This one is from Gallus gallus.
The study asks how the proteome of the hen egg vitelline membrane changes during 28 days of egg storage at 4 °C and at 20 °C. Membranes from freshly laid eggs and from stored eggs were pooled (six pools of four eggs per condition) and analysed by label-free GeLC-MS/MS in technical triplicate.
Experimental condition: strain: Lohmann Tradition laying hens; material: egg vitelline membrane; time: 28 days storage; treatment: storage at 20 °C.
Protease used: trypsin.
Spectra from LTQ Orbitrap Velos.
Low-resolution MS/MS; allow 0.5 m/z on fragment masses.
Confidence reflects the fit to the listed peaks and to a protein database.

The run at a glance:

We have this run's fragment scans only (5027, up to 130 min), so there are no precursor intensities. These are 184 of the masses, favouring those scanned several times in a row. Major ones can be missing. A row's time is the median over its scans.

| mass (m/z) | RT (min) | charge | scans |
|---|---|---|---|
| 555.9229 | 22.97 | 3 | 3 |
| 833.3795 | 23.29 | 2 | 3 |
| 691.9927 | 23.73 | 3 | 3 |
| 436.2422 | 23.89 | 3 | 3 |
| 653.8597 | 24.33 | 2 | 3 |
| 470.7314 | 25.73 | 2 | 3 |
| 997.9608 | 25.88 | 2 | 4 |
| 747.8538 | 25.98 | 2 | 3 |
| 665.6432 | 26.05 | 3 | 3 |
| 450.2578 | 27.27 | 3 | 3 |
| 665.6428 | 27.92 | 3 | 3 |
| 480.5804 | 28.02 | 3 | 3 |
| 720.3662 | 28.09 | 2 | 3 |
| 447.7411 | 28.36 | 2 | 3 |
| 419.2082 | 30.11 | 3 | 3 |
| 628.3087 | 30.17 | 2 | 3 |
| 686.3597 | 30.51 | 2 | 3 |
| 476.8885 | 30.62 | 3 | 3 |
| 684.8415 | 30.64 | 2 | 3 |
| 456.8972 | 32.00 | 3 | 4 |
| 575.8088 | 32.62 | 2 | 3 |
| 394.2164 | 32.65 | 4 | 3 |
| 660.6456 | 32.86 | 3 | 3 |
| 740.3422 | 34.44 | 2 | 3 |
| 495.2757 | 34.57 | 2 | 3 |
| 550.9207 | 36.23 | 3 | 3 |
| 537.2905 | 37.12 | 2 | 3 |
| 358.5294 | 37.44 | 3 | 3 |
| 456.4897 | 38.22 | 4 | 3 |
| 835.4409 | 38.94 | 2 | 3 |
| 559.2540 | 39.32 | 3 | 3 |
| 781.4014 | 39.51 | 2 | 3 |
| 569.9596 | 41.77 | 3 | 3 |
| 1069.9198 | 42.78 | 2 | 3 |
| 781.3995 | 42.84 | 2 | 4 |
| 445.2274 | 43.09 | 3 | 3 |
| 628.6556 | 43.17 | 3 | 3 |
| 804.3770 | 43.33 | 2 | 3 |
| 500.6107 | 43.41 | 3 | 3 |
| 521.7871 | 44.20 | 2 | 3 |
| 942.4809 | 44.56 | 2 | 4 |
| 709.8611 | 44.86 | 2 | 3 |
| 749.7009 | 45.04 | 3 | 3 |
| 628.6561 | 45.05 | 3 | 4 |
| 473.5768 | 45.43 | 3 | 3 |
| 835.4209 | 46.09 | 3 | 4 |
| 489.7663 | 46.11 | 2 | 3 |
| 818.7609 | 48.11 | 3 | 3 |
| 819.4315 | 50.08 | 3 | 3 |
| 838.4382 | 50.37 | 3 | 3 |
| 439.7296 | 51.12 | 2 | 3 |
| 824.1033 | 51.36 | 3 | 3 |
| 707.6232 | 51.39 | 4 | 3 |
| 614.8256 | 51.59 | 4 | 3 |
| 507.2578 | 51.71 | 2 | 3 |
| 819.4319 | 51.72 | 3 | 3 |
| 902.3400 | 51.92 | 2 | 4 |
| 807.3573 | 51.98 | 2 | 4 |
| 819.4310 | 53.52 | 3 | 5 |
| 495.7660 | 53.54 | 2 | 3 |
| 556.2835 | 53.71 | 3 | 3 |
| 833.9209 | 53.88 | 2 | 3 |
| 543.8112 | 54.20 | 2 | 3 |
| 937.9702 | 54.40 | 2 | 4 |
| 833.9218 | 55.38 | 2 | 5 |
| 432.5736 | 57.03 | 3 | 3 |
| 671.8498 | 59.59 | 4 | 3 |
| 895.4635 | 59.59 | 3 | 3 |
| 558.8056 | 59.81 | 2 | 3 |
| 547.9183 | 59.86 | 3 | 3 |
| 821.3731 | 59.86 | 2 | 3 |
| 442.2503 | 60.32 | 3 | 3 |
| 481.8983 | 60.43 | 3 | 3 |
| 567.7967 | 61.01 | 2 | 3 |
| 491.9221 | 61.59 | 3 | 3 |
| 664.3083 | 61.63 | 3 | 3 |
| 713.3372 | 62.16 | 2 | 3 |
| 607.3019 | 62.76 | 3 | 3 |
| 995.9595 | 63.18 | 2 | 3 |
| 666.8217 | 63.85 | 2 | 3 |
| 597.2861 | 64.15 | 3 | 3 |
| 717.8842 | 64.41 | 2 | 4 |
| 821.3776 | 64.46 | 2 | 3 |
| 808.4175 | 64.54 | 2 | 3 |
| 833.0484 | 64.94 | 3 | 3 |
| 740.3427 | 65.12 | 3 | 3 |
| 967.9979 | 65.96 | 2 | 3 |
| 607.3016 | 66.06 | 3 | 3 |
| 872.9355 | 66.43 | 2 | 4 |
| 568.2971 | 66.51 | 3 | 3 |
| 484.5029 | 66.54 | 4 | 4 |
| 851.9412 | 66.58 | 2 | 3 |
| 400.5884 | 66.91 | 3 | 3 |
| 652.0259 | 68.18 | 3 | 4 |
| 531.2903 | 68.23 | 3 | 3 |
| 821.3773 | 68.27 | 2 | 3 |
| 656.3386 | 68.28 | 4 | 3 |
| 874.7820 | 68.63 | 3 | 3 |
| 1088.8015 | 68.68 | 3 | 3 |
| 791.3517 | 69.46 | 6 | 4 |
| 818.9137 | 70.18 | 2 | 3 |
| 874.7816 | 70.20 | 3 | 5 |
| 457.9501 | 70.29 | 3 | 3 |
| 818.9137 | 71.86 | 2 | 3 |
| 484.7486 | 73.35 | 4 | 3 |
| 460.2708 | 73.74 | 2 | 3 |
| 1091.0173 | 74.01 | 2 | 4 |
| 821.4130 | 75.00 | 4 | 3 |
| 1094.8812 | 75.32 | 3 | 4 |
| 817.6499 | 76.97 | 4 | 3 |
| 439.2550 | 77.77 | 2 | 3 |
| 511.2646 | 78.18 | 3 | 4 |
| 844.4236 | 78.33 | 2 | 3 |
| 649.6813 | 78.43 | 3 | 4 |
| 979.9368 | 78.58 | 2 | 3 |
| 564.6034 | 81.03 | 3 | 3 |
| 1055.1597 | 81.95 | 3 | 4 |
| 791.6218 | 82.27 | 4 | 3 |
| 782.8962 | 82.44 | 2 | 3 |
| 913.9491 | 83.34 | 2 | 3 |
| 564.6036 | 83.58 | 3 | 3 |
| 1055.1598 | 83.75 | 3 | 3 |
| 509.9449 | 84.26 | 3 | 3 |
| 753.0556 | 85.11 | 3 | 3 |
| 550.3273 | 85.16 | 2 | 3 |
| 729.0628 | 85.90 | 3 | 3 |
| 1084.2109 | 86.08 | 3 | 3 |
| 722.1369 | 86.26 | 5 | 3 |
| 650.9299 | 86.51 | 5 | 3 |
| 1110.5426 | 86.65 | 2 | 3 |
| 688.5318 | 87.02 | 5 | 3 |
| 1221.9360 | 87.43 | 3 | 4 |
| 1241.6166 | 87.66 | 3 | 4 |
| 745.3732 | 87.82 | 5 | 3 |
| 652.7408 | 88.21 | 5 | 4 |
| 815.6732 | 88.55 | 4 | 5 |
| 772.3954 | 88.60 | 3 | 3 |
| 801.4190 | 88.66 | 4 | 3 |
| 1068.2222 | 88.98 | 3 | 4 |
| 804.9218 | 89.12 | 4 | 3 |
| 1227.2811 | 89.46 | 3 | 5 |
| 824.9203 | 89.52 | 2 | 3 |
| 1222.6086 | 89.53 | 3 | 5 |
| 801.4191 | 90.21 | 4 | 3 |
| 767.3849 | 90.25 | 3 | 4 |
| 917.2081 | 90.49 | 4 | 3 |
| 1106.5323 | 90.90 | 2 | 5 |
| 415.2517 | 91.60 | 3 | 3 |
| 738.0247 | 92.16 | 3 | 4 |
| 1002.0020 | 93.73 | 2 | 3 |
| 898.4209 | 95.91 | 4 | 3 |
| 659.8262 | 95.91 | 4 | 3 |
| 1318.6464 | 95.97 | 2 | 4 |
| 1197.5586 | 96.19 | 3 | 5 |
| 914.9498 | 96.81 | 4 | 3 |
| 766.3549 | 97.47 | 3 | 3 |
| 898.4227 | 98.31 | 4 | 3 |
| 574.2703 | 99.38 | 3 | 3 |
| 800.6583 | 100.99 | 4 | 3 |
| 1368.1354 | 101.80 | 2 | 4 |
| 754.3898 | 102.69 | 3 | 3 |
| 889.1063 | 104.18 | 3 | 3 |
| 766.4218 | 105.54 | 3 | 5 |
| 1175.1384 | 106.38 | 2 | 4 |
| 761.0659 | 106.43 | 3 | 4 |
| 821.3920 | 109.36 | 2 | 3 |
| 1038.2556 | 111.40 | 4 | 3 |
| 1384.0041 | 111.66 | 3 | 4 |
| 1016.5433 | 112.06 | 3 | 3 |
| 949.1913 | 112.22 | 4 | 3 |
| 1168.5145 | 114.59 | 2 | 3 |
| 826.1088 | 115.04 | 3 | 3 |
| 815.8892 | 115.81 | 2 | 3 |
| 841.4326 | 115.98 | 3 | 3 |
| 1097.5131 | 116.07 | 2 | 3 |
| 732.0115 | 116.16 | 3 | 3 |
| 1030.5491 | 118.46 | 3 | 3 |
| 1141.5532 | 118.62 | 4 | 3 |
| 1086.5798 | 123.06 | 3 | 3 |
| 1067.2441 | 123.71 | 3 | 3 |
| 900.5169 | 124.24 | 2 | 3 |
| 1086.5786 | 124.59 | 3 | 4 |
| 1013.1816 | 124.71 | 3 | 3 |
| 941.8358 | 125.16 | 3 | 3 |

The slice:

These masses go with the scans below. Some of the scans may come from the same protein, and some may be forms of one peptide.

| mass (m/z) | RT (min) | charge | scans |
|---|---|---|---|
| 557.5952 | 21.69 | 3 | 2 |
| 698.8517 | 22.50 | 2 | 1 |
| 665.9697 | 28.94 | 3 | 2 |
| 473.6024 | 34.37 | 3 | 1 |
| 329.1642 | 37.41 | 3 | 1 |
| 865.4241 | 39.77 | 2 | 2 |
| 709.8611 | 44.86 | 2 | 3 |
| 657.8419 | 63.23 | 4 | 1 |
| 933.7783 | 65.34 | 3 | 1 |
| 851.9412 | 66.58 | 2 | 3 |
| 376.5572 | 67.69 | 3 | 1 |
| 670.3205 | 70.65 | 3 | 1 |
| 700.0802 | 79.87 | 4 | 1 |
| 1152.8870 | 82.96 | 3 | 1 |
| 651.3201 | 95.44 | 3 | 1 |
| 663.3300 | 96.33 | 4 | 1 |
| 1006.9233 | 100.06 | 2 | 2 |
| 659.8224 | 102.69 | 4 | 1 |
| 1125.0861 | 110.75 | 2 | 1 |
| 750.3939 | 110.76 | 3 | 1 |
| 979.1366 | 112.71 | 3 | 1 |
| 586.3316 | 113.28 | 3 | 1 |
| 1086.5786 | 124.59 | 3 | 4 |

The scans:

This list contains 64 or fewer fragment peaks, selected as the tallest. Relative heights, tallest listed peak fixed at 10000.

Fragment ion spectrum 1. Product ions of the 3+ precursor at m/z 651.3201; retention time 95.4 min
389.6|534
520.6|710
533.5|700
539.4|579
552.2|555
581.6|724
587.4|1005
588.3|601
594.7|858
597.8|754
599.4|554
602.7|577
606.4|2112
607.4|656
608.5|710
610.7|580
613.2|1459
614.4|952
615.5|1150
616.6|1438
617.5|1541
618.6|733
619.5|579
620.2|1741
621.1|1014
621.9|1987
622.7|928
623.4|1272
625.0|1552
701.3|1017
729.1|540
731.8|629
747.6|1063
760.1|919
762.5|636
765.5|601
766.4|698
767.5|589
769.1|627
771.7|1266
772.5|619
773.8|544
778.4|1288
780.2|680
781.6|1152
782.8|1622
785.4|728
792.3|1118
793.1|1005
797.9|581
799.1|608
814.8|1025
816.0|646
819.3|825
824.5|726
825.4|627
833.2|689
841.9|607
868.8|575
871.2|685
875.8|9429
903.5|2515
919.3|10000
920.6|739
Candidates, best first:
1) HNPTNTIVYFGRYWSP - likely, 80%
Protein: Ovalbumin-related protein X (SERPINB14C) (OVALX, A0A8V0YAS0), if the peptide is right
Peak identities: y4 = 552.2, b10 2+ = 594.7, b15 3+ = 613.2, b12 2+ = 701.3, y6 = 765.5, b7 = 778.4, b13 2+ = 782.8, b14 2+ = 875.8, b15 2+ = 919.3

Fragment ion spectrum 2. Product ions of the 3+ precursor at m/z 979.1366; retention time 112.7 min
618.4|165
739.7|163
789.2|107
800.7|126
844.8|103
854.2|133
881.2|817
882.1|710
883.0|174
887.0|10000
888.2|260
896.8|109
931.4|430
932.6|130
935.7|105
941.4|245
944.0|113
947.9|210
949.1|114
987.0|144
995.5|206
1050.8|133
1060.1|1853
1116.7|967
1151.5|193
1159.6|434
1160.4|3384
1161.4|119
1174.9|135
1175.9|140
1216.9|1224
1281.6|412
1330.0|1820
Candidates, best first:
1) DYPEISIEQVGQVVQC(cam)DVHYGLVC(cam)K - probable, 90%
Protein: VWFD domain-containing protein (MUC5ACL, A0A8V0ZNE4)
Peak identities: y16 2+ = 931.4, b8 = 947.9, y17 2+ = 995.5

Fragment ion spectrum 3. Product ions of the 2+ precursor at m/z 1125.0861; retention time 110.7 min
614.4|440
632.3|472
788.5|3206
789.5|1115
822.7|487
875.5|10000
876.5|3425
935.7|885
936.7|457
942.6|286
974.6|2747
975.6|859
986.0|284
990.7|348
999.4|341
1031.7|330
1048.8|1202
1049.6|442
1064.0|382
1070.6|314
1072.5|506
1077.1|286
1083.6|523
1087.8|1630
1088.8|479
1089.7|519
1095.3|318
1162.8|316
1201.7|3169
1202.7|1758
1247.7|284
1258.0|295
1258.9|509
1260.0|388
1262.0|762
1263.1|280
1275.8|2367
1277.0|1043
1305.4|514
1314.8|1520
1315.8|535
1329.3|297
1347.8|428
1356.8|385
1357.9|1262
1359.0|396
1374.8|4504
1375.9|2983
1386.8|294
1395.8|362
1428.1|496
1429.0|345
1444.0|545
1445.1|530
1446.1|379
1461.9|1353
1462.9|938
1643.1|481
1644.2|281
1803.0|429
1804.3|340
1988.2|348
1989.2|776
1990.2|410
Candidates, best first:
1) YAVIC(cam)SQLLNLVSPTC(cam)SVPK - probable, 90%
Protein: Mucin-6 (MUC6, F1NBL0)
Peak identities: y7 = 788.5, y7 isotope = 789.5, y8 = 875.5, y8 isotope = 876.5, b8 = 935.7, b8 isotope = 936.7, y9 = 974.6, y9 isotope = 975.6, b9-NH3 = 1031.7, b9 = 1048.8, y10-NH3 = 1070.6, y10 = 1087.8, y10 isotope = 1088.8, b10 = 1162.8, y11 = 1201.7, y11 isotope = 1202.7, b11-NH3 = 1258.9, b11-NH3 isotope = 1260.0, b11 = 1275.8, b11 isotope = 1277.0, y12 = 1314.8, y12 isotope = 1315.8, b12-H2O = 1356.8, b12-NH3 = 1357.9, b12-NH3 isotope = 1359.0, b12 = 1374.8, b12 isotope = 1375.9, b13-H2O = 1444.0, b13-H2O isotope = 1445.1, b13 = 1461.9, b13 isotope = 1462.9, b18-H2O = 1988.2, b18-NH3 = 1989.2, b18-NH3 isotope = 1990.2

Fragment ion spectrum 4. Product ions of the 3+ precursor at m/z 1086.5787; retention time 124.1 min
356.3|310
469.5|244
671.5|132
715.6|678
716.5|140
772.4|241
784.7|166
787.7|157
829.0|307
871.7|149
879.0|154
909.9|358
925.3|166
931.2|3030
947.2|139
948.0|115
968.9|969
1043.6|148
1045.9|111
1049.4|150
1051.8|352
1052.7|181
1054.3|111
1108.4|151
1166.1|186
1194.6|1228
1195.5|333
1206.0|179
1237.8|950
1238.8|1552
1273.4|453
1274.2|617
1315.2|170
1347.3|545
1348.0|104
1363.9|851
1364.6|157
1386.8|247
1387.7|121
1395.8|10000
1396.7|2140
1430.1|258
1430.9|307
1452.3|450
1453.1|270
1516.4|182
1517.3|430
Candidates, best first:
1) ILELPFASGDLSM(ox)LVLLPDEVSDLERIEK - probable, 90%
Protein: Ovalbumin-related protein X (SERPINB14C) (OVALX, A0A8V0YAS0)
Peak identities: b3 = 356.3, b4 = 469.5, y12 2+ = 715.6, y18 2+ = 1051.8, y21 2+ = 1194.6, y22 2+ = 1237.8, y23 2+ = 1273.4, y12 = 1430.1

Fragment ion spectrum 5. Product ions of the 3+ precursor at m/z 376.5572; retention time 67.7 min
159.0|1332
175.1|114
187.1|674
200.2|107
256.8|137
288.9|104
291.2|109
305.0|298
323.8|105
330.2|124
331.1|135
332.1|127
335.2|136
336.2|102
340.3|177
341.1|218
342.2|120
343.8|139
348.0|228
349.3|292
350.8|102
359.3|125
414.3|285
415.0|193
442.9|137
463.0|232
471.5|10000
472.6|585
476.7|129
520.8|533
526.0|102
Candidates, best first: no confident match

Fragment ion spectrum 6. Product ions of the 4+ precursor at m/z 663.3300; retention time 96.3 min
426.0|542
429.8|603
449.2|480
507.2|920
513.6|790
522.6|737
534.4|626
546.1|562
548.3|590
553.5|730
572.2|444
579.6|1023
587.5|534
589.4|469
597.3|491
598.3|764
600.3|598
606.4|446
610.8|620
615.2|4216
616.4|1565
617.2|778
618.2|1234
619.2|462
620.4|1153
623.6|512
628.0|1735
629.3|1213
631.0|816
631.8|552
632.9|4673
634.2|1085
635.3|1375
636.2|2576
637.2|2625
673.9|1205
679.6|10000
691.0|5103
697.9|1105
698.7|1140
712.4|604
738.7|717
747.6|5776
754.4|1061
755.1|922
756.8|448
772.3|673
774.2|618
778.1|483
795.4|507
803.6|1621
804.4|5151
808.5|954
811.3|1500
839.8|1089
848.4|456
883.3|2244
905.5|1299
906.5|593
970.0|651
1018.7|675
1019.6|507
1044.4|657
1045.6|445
Candidates, best first: unassigned

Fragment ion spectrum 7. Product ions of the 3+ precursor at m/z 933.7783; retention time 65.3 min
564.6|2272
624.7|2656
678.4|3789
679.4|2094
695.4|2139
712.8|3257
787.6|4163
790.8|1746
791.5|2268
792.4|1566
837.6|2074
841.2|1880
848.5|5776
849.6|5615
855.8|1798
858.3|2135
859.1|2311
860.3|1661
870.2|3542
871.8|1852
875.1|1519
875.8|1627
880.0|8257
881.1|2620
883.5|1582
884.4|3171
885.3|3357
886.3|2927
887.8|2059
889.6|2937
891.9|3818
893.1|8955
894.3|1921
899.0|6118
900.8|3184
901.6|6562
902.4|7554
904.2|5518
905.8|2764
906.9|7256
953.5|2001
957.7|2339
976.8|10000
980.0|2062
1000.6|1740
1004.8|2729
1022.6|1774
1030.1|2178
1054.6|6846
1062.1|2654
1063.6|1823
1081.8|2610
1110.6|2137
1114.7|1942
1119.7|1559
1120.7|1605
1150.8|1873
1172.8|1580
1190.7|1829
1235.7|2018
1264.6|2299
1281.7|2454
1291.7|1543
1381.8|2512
Candidates, best first:
1) GNTEYQM(ox)EKALHFDSIAGLGGSTQTK - unlikely, 25%
2) GNTEYQMEKALH(ox)FDSIAGLGGSTQTK - unlikely, 10%
Protein: Ovalbumin-related protein X (SERPINB14C) (OVALX, A0A8V0YAS0), if the peptide is right
Peak identities under the best match: y7 = 678.4, y7 isotope = 679.4, y8 = 791.5, b14 2+ = 841.2, y9 = 848.5, b15 2+ = 884.4, b25 3+ = 885.3, b17 2+ = 976.8, b18 2+ = 1004.8, y12 = 1119.7, b11-NH3 or y23 2+ = 1264.6, b11 = 1281.7, y14 = 1381.8

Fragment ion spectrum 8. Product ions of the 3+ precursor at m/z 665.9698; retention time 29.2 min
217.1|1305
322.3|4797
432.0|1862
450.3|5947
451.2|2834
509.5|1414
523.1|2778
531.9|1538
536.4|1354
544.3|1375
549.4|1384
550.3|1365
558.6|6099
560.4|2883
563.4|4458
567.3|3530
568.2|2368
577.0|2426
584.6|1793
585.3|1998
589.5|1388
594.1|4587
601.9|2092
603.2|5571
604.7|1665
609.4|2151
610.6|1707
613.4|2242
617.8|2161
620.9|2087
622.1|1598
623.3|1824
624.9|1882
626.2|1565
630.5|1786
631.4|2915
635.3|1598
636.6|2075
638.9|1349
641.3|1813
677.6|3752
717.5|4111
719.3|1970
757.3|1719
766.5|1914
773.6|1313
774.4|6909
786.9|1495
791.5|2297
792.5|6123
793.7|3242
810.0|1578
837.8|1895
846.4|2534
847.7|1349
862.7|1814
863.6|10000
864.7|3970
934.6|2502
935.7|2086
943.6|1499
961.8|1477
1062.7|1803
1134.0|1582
Candidates, best first:
1) SEKSQGGGDDTAAN(deam)NIQFR - likely, 80%
2) SEKSQGGGDDTAANN(deam)IQFR - unlikely, 15%
Protein: Vitelline membrane outer layer protein 1 (VMO1, P41366)
Peak identities under the best match: b2 = 217.1, y2 = 322.3, y3 = 450.3, b11 2+ = 531.9, b12-H2O 2+ = 558.6, b5 = 560.4, y4 = 563.4, b12 2+ = 567.3, y17 3+ or b13-H2O 2+ = 594.1, b13 2+ = 603.2, y5 = 677.6, b15 2+ = 717.5, y14 2+ = 719.3, y6 = 792.5, y6 isotope = 793.7, b17 2+ = 837.8, b9 = 846.4, y7 = 863.6, y7 isotope = 864.7, y8 = 934.6, b11 = 1062.7

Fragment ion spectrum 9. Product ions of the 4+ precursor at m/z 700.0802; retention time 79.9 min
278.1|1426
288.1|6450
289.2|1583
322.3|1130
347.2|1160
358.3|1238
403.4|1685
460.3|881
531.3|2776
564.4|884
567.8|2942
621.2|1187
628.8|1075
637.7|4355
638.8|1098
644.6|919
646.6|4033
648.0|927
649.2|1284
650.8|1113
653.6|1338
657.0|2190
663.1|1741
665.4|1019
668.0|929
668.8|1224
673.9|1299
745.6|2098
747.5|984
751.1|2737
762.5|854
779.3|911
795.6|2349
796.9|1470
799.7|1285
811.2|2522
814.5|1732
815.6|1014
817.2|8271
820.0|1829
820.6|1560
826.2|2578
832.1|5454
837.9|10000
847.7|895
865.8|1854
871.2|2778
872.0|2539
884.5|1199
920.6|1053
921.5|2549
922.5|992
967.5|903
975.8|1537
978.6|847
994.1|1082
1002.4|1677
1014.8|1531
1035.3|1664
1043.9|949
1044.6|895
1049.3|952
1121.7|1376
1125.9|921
Candidates, best first:
1) WYDVHFPTLHNKGDYETYQDIR - confident, 98%
Protein: VWFD domain-containing protein (MUC5ACL, A0A8V0ZNE4)
Peak identities: y2 = 288.1, a2 = 322.3, y3 = 403.4, y4 = 531.3, b4 = 564.4, b10 2+ = 649.2, y6 = 795.6, y20 3+ = 817.2, y13 2+ = 820.0, b20 3+ = 837.9, y16 2+ = 975.8, y17 2+ = 1049.3

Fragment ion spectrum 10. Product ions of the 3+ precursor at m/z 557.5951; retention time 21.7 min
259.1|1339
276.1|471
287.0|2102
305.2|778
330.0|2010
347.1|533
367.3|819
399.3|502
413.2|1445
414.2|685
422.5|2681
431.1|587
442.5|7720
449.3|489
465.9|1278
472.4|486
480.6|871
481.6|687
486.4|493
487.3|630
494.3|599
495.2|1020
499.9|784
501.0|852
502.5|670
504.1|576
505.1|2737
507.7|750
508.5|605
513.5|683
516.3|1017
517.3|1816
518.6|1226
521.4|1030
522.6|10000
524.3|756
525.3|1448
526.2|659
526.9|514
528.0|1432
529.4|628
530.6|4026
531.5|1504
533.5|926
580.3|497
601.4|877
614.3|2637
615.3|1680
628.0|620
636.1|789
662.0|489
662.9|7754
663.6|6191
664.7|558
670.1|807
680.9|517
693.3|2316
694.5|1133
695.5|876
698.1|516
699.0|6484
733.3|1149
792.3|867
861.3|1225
Candidates, best first:
1) QM(ox)APPGLVQSSC(cam)HSR - confident, 99%
Protein: Long intergenic non-protein coding RNA 954 (LINC00954, A0A8V0XAA5)
Peak identities: b2-NH3 = 259.1, b2 = 276.1, b3-NH3 = 330.0, y6 2+ = 367.3, y3 = 399.3, y12 3+ = 442.5, y8 2+ = 480.6, b6-H2O = 580.3, y11 2+ = 614.3, y12 2+ = 662.9, b7-H2O = 693.3, b7-H2O isotope = 694.5, y6 = 733.3, y7 = 861.3

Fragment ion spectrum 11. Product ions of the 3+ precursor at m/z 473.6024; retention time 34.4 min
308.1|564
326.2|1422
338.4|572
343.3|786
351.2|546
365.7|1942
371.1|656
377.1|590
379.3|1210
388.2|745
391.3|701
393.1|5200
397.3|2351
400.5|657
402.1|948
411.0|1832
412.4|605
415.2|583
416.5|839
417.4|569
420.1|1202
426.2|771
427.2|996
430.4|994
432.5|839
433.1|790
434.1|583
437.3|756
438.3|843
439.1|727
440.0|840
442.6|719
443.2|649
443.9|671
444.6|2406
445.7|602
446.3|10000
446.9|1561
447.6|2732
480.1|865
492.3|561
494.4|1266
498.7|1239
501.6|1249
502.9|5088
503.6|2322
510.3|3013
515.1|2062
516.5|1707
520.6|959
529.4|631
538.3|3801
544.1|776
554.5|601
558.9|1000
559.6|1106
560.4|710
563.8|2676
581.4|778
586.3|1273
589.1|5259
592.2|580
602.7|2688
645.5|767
Candidates, best first:
1) EITALAPSTM(ox)KIK - possible, 55%
2) EITALAP(ox)STMKIK - unlikely, 20%
Protein: Actin, cytoplasmic 2 (ACTG1, Q5ZMQ2) (or a close relative), if the peptide is right
Peak identities under the best match: y3 = 388.2, y11 3+ = 393.1, y7 2+ = 411.0, b4 = 415.2, y8 2+ = 446.3, y9 2+ = 502.9, b5-H2O = 510.3, b10 2+ = 516.5, y10 2+ = 538.3, y11 2+ = 589.1

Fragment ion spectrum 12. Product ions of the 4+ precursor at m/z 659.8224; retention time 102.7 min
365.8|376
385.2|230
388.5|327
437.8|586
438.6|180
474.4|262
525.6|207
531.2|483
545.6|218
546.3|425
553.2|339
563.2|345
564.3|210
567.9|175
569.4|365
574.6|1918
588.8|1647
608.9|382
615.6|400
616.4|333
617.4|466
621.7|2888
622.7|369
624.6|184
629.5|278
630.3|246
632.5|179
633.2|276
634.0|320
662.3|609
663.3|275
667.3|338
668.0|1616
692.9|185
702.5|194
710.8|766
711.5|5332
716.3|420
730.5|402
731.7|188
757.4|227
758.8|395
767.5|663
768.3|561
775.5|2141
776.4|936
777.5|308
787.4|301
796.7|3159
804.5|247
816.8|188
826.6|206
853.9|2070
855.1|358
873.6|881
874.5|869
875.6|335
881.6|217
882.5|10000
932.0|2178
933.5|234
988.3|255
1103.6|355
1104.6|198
Candidates, best first:
1) C(cam)SDEAVLVGDGLSWGRFGPWSK(cam)R - likely, 70%
Protein: Vitelline membrane outer layer protein 1 (VMO1, P41366), if the peptide is right
Peak identities: b5 = 563.2, y9 2+ = 574.6, y15 3+ = 588.8, y16 3+ = 621.7, b6 = 662.3, b6 isotope = 663.3, y5 = 730.5, y5 isotope = 731.7, b7-H2O = 757.4, y12 2+ = 767.5, b7 = 775.5, b7 isotope = 776.4, y14 2+ = 853.9, y17 2+ = 988.3, b11 = 1103.6, b11 isotope = 1104.6

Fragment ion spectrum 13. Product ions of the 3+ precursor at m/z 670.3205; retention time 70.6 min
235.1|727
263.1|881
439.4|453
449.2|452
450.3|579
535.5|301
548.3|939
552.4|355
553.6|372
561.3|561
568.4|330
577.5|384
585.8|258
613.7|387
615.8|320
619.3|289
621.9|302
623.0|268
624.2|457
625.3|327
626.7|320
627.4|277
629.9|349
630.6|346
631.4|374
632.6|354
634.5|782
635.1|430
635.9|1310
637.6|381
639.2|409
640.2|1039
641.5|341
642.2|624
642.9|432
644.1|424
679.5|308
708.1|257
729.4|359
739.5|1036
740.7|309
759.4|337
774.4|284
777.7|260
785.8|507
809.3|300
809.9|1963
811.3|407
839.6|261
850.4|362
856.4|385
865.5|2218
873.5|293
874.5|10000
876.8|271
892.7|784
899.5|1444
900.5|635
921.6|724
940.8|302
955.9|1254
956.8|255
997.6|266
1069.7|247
Candidates, best first:
1) VYEGKVYTGLC(cam)NWYEK - confident, 99%
Protein: Metalloproteinase inhibitor 3 (TIMP3, P26652)
Peak identities: b2 = 263.1, y3 = 439.4, b4 = 449.2, y8 2+ = 535.5, b11 2+ = 635.9, y5 = 739.5, y5 isotope = 740.7, b7 = 839.6, y6 = 899.5, y6 isotope = 900.5, y15 2+ = 955.9, b9 = 997.6, y8 = 1069.7

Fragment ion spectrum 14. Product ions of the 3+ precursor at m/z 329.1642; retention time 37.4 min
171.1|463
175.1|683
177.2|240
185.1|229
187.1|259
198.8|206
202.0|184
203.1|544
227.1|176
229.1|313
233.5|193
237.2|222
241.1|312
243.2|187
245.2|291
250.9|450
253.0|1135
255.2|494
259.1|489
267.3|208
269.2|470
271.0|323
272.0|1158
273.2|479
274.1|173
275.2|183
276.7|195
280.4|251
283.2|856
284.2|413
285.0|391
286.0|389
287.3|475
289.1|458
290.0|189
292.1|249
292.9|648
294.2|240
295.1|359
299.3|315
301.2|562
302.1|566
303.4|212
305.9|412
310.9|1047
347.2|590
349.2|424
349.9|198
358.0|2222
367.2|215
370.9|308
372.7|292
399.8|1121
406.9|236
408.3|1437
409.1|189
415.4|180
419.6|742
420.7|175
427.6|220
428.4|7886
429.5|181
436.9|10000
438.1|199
Candidates, best first: no confident match

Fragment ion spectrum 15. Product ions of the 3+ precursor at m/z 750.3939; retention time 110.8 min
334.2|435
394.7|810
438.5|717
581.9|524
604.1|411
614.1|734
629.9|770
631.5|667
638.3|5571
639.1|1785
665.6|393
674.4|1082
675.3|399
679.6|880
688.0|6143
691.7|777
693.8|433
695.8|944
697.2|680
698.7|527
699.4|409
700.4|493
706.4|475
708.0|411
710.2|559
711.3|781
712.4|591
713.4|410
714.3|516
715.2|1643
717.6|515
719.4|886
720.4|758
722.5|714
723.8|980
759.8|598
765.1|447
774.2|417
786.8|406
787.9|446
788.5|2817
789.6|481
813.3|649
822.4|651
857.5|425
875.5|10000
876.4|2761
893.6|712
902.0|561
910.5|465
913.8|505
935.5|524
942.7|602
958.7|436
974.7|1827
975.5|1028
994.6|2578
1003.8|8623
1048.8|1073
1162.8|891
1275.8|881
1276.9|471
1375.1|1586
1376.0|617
The same neutral mass as scan 3, at another charge and at about the same time. Shared peaks include that scan's b8, b9, b10, b11, b12, y7, y8 and y9.
Candidates, best first:
1) YAVIC(cam)SQLLNLVSPTC(cam)SVPK - confident, 99%
Protein: Mucin-6 (MUC6, F1NBL0)
Peak identities: b3 = 334.2, y8 2+ = 438.5, b11 2+ = 638.3, y6-NH3 = 674.4, y6-NH3 isotope = 675.3, b12 2+ = 688.0, y6 = 691.7, y7 = 788.5, y7 isotope = 789.6, y8-H2O = 857.5, y8 = 875.5, y8 isotope = 876.4, b8 = 935.5, y17 2+ = 958.7, y9 = 974.7, y9 isotope = 975.5, b18-H2O 2+ = 994.6, b18 2+ = 1003.8, b9 = 1048.8, b10 = 1162.8, b11 = 1275.8, b11 isotope = 1276.9, b12 = 1375.1, b12 isotope = 1376.0

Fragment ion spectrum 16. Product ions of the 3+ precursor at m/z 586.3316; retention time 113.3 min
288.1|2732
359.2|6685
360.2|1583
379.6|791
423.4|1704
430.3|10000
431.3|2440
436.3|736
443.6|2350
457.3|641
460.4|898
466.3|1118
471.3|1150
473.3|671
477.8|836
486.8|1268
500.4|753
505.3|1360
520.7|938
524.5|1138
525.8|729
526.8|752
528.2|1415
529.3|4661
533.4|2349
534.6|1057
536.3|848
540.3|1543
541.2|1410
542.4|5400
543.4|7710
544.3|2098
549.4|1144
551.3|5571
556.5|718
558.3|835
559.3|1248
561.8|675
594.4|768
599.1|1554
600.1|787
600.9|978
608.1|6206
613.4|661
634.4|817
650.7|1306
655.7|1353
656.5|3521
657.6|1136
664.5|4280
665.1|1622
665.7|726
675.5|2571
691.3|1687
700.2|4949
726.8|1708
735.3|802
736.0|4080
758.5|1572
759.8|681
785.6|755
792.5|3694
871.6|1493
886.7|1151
Candidates, best first:
1) KQEN(deam)SAVITELLAALR - possible, 55%
2) KQ(deam)ENSAVITELLAALR - possible, 40%
Protein: TNF receptor superfamily member 6b (TNFRSF6B, A0A8V1A134)
Peak identities under the best match: y2 = 288.1, y3 = 359.2, y3 isotope = 360.2, b7 2+ = 379.6, y4 = 430.3, y4 isotope = 431.3, b8 2+ = 436.3, a4 = 473.3, b9 2+ = 486.8, y9 2+ = 500.4, b10-H2O 2+ = 542.4, y5 = 543.4, y5 isotope = 544.3, b10 2+ = 551.3, b11 2+ = 608.1, y6 = 656.5, y6 isotope = 657.6, b12 2+ = 664.5, b13 2+ = 700.2, b14 2+ = 735.3, b7 = 758.5, y7 = 785.6, b8 = 871.6, y8 = 886.7

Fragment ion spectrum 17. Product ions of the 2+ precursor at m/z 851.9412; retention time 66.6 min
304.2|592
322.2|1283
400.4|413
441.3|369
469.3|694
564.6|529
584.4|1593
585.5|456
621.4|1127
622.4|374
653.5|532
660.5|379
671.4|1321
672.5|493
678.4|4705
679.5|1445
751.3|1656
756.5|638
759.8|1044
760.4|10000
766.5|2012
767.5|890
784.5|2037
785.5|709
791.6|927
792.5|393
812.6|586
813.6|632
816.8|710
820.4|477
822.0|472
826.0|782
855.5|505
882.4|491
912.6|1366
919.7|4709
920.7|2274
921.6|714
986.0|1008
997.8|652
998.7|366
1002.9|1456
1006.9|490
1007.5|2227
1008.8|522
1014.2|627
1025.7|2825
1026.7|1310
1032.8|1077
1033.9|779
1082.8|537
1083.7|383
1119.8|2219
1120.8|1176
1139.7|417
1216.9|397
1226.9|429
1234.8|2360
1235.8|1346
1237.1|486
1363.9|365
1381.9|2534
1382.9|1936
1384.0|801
Candidates, best first:
1) ALHFDSIAGLGGSTQTK - confident, 99%
Protein: Ovalbumin-related protein X (SERPINB14C) (OVALX, A0A8V0YAS0)
Peak identities: b3-H2O = 304.2, b3 = 322.2, a4 = 441.3, b4 = 469.3, b5 = 584.4, b5 isotope = 585.5, y6 = 621.4, y6 isotope = 622.4, b6-H2O = 653.5, y7-H2O = 660.5, b6 = 671.4, b6 isotope = 672.5, y7 = 678.4, y7 isotope = 679.5, a7 = 756.5, b7-H2O = 766.5, b7-H2O isotope = 767.5, b7 = 784.5, b7 isotope = 785.5, y8 = 791.6, y8 isotope = 792.5, b8 = 855.5, b9 = 912.6, y10 = 919.7, y10 isotope = 920.7, b10 = 1025.7, b10 isotope = 1026.7, y11 = 1032.8, y11 isotope = 1033.9, b11 = 1082.8, b11 isotope = 1083.7, y12 = 1119.8, y12 isotope = 1120.8, b12 = 1139.7, y13-H2O = 1216.9, y13 = 1234.8, y13 isotope = 1235.8, y14-H2O = 1363.9, y14 = 1381.9, y14 isotope = 1382.9

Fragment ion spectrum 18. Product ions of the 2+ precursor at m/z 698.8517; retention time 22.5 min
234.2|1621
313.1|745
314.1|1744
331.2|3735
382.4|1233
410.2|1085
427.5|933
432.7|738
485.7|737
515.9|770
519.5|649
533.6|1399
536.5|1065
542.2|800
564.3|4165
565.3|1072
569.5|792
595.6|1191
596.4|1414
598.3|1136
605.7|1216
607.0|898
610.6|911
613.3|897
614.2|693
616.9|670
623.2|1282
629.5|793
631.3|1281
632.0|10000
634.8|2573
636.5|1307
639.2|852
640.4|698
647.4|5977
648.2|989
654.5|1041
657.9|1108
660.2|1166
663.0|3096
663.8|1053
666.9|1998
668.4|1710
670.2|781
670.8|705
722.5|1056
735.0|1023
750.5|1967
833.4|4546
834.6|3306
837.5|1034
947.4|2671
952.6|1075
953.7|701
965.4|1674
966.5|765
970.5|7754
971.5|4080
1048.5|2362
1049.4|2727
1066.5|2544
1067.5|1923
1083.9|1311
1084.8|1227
Candidates, best first:
1) AGGQIHWSQTPSK - confident, 99%
Protein: Alpha-2-macroglobulin like 1 (A2ML1, A0A8V0ZQ48)
Peak identities: y2 = 234.2, y3-H2O = 313.1, b4 = 314.1, y3 = 331.2, b5-NH3 = 410.2, y8 2+ = 485.7, b6 = 564.3, b6 isotope = 565.3, y6 = 647.4, y6 isotope = 648.2, b7 = 750.5, y7 = 833.4, b8 = 837.5, b9-H2O = 947.4, b9 = 965.4, b9 isotope = 966.5, y8 = 970.5, y8 isotope = 971.5, b10-H2O = 1048.5, b10-NH3 = 1049.4, b10 = 1066.5, b10 isotope = 1067.5

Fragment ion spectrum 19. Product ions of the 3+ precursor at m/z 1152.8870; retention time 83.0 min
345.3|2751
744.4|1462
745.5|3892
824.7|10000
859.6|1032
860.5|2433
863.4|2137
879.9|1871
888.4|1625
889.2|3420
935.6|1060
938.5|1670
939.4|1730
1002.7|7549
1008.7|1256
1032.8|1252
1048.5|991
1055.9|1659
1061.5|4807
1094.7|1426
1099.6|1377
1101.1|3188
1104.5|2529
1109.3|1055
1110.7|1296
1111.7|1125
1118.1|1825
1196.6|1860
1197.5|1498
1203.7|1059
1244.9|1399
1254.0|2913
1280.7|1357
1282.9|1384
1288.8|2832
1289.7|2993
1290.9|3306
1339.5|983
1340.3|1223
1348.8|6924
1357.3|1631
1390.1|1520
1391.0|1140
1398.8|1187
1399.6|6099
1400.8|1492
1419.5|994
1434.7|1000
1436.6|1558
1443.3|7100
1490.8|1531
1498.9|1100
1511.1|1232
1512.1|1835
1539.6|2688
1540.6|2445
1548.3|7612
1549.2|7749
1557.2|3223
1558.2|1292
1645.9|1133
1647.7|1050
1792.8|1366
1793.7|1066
Candidates, best first:
1) QFC(cam)HSGYANGFALKVEPSQFGRDDTALN(deam)GIR - likely, 65%
2) QFC(cam)HSGYANGFALKVEPSQ(deam)FGRDDTALNGIR - unlikely, 10%
Protein: Vitelline membrane outer layer protein 1 (VMO1, P41366), if the peptide is right
Peak identities under the best match: y3 = 345.3, y7 = 745.5, y15 2+ = 824.7, y8 = 860.5, b7-NH3 = 863.4, y16 2+ = 889.2, y17 2+ or b25 3+ = 938.5, y18 2+ = 1002.7, b9-NH3 = 1048.5, b19 2+ or y29 3+ = 1061.5, y20 2+ = 1094.7, b10-H2O or y30-H2O 3+ = 1104.5, y22 2+ = 1196.6, y23-H2O 2+ = 1244.9, y23 2+ = 1254.0, y24 2+ = 1289.7, y26 2+ = 1399.6, b13-NH3 = 1436.6, y28 2+ = 1511.1, b28 2+ = 1557.2, y15 = 1647.7

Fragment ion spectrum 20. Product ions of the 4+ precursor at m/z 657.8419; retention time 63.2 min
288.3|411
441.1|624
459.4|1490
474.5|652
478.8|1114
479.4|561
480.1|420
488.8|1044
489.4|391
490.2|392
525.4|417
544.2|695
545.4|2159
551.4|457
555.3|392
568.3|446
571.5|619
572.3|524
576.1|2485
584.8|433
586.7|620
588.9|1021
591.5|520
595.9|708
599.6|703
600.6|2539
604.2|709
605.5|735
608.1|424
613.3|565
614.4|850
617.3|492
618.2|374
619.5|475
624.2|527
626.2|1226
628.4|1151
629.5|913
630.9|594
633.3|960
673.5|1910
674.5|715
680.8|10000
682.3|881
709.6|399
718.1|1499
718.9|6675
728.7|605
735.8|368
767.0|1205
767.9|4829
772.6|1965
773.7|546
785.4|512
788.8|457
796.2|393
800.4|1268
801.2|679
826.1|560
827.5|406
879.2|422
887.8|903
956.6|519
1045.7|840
Candidates, best first: not identified

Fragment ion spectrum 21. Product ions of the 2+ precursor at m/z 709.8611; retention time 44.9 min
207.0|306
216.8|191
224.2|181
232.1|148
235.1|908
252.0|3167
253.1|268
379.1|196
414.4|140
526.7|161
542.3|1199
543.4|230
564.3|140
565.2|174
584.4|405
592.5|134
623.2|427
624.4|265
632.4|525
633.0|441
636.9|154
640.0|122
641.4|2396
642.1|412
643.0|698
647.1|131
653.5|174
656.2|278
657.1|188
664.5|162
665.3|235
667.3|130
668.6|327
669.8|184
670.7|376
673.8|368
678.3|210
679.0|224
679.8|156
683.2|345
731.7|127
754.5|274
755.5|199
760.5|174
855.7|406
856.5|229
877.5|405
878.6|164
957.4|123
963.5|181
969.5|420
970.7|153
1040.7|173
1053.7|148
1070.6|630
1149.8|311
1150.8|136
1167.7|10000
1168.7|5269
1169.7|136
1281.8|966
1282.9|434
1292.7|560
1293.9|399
Candidates, best first:
1) HNPTNTIVYFGR - confident, 99%
Protein: Ovalbumin-related protein X (SERPINB14C) (OVALX, A0A8V0YAS0)
Peak identities: b2-NH3 = 235.1, b2 = 252.0, y4 = 542.3, y4 isotope = 543.4, y10 2+ = 584.4, y11-H2O 2+ = 632.4, y5 = 641.4, b6 = 665.3, y6 = 754.5, b8 = 877.5, b8 isotope = 878.6, y8 = 969.5, y8 isotope = 970.7, y9 = 1070.6, y10-H2O = 1149.8, y10-H2O isotope = 1150.8, y10 = 1167.7, y10 isotope = 1168.7, y11 = 1281.8, y11 isotope = 1282.9

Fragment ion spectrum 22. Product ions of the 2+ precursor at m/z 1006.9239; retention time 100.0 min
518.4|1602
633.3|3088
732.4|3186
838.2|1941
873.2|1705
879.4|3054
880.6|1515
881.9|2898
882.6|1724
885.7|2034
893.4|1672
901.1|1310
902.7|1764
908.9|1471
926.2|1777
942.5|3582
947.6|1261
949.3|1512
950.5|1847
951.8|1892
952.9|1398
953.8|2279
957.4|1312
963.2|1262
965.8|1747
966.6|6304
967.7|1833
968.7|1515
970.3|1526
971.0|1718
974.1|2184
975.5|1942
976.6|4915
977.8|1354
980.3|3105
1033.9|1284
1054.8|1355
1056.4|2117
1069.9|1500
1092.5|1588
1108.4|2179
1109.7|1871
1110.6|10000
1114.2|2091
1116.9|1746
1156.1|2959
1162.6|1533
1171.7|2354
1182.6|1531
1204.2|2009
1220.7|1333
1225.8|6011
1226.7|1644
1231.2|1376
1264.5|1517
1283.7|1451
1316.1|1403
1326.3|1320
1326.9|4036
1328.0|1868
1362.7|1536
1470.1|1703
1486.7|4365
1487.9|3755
Candidates, best first:
1) YSFEC(cam)TDGSSFVDEIEK - confident, 99%
Protein: Slit homolog 2 protein (SLIT2, A0A8V0Y6V4)
Peak identities: y4 = 518.4, y5 = 633.3, y6 = 732.4, y7 = 879.4, y7 isotope = 880.6, y15 2+ = 881.9, b8-H2O = 942.5, y8 = 966.6, y8 isotope = 967.7, y10 = 1110.6, y11 = 1225.8, y11 isotope = 1226.7, y12 = 1326.9, y12 isotope = 1328.0, b12-H2O = 1362.7, y13 = 1486.7, y13 isotope = 1487.9

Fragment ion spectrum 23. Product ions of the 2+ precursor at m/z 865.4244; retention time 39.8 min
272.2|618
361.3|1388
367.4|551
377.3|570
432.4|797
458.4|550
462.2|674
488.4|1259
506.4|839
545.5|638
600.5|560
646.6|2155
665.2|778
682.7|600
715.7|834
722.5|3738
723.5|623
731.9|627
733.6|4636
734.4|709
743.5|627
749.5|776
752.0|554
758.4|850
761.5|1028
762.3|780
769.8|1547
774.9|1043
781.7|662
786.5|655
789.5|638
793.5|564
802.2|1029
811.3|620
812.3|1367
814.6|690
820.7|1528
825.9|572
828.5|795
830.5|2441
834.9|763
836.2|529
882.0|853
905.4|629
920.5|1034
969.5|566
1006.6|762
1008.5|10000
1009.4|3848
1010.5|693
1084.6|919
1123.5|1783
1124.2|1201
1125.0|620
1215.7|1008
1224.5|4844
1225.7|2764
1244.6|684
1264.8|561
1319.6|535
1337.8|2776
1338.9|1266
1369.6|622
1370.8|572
Candidates, best first:
1) YTKLTDC(cam)SDTIASVR - confident, 99%
Protein: Olfactomedin-like protein 3 (OLFML3, Q25C36)
Peak identities: y3 = 361.3, y4 = 432.4, b4-H2O = 488.4, b4 = 506.4, y5 = 545.5, y6 = 646.6, b6 = 722.5, b6 isotope = 723.5, y13 2+ = 733.6, y7-H2O = 743.5, y7 = 761.5, y14-H2O 2+ = 774.9, y8-H2O = 830.5, b8 = 969.5, y9 = 1008.5, y9 isotope = 1009.4, b9 = 1084.6, y10 = 1123.5, y11 = 1224.5, y12-H2O = 1319.6, y12 = 1337.8, y12 isotope = 1338.9, b12 = 1369.6, b12 isotope = 1370.8

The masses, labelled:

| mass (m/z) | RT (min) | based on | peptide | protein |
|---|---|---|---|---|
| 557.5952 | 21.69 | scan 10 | QM(ox)APPGLVQSSC(cam)HSR | Long intergenic non-protein coding RNA 954 (A0A8V0XAA5) |
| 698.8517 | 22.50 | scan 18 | AGGQIHWSQTPSK | A2ML1 |
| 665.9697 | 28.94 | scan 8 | SEKSQGGGDDTAAN(deam)NIQFR (site uncertain) | VMO1 |
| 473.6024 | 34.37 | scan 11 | EITALAPSTM(ox)KIK (uncertain) | ACTG1 (or a close relative), if the peptide is right |
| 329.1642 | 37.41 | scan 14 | unknown | - |
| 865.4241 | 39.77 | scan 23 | YTKLTDC(cam)SDTIASVR | OLFML3 |
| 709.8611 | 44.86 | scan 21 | HNPTNTIVYFGR | OVALX |
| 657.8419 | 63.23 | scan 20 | unknown | - |
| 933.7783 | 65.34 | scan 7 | GNTEYQM(ox)EKALHFDSIAGLGGSTQTK (only a guess) | OVALX, if the peptide is right |
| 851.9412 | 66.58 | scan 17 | ALHFDSIAGLGGSTQTK | OVALX |
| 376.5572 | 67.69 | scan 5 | unknown | - |
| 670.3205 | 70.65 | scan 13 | VYEGKVYTGLC(cam)NWYEK | TIMP3 |
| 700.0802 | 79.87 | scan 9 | WYDVHFPTLHNKGDYETYQDIR | MUC5ACL |
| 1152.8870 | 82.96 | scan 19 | QFC(cam)HSGYANGFALKVEPSQFGRDDTALN(deam)GIR (uncertain) | VMO1, if the peptide is right |
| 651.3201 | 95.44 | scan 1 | HNPTNTIVYFGRYWSP (uncertain) | OVALX, if the peptide is right |
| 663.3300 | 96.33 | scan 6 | unknown | - |
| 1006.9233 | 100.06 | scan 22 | YSFEC(cam)TDGSSFVDEIEK | SLIT2 |
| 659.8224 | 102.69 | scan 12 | C(cam)SDEAVLVGDGLSWGRFGPWSK(cam)R (uncertain) | VMO1, if the peptide is right |
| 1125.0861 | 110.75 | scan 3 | YAVIC(cam)SQLLNLVSPTC(cam)SVPK | MUC6 |
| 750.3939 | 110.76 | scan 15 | YAVIC(cam)SQLLNLVSPTC(cam)SVPK | MUC6 |
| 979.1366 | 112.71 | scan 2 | DYPEISIEQVGQVVQC(cam)DVHYGLVC(cam)K | MUC5ACL |
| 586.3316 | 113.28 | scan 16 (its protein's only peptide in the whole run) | KQEN(deam)SAVITELLAALR (site uncertain) | TNFRSF6B (rests on one peptide) |
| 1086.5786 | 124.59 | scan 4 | ILELPFASGDLSM(ox)LVLLPDEVSDLERIEK | OVALX |

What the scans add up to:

- Scans 2 and 9: 2 peptides of VWFD domain-containing protein (MUC5ACL, A0A8V0ZNE4). These scans cover residues 1537-1558 and 1953-1977 of its 2139 residues.
- Scans 4, 17 and 21: 3 peptides of Ovalbumin-related protein X (SERPINB14C) (OVALX, A0A8V0YAS0). These scans cover residues 111-127, 289-317 and 432-443 of its 447 residues. Scans 1 and 7 may belong here too.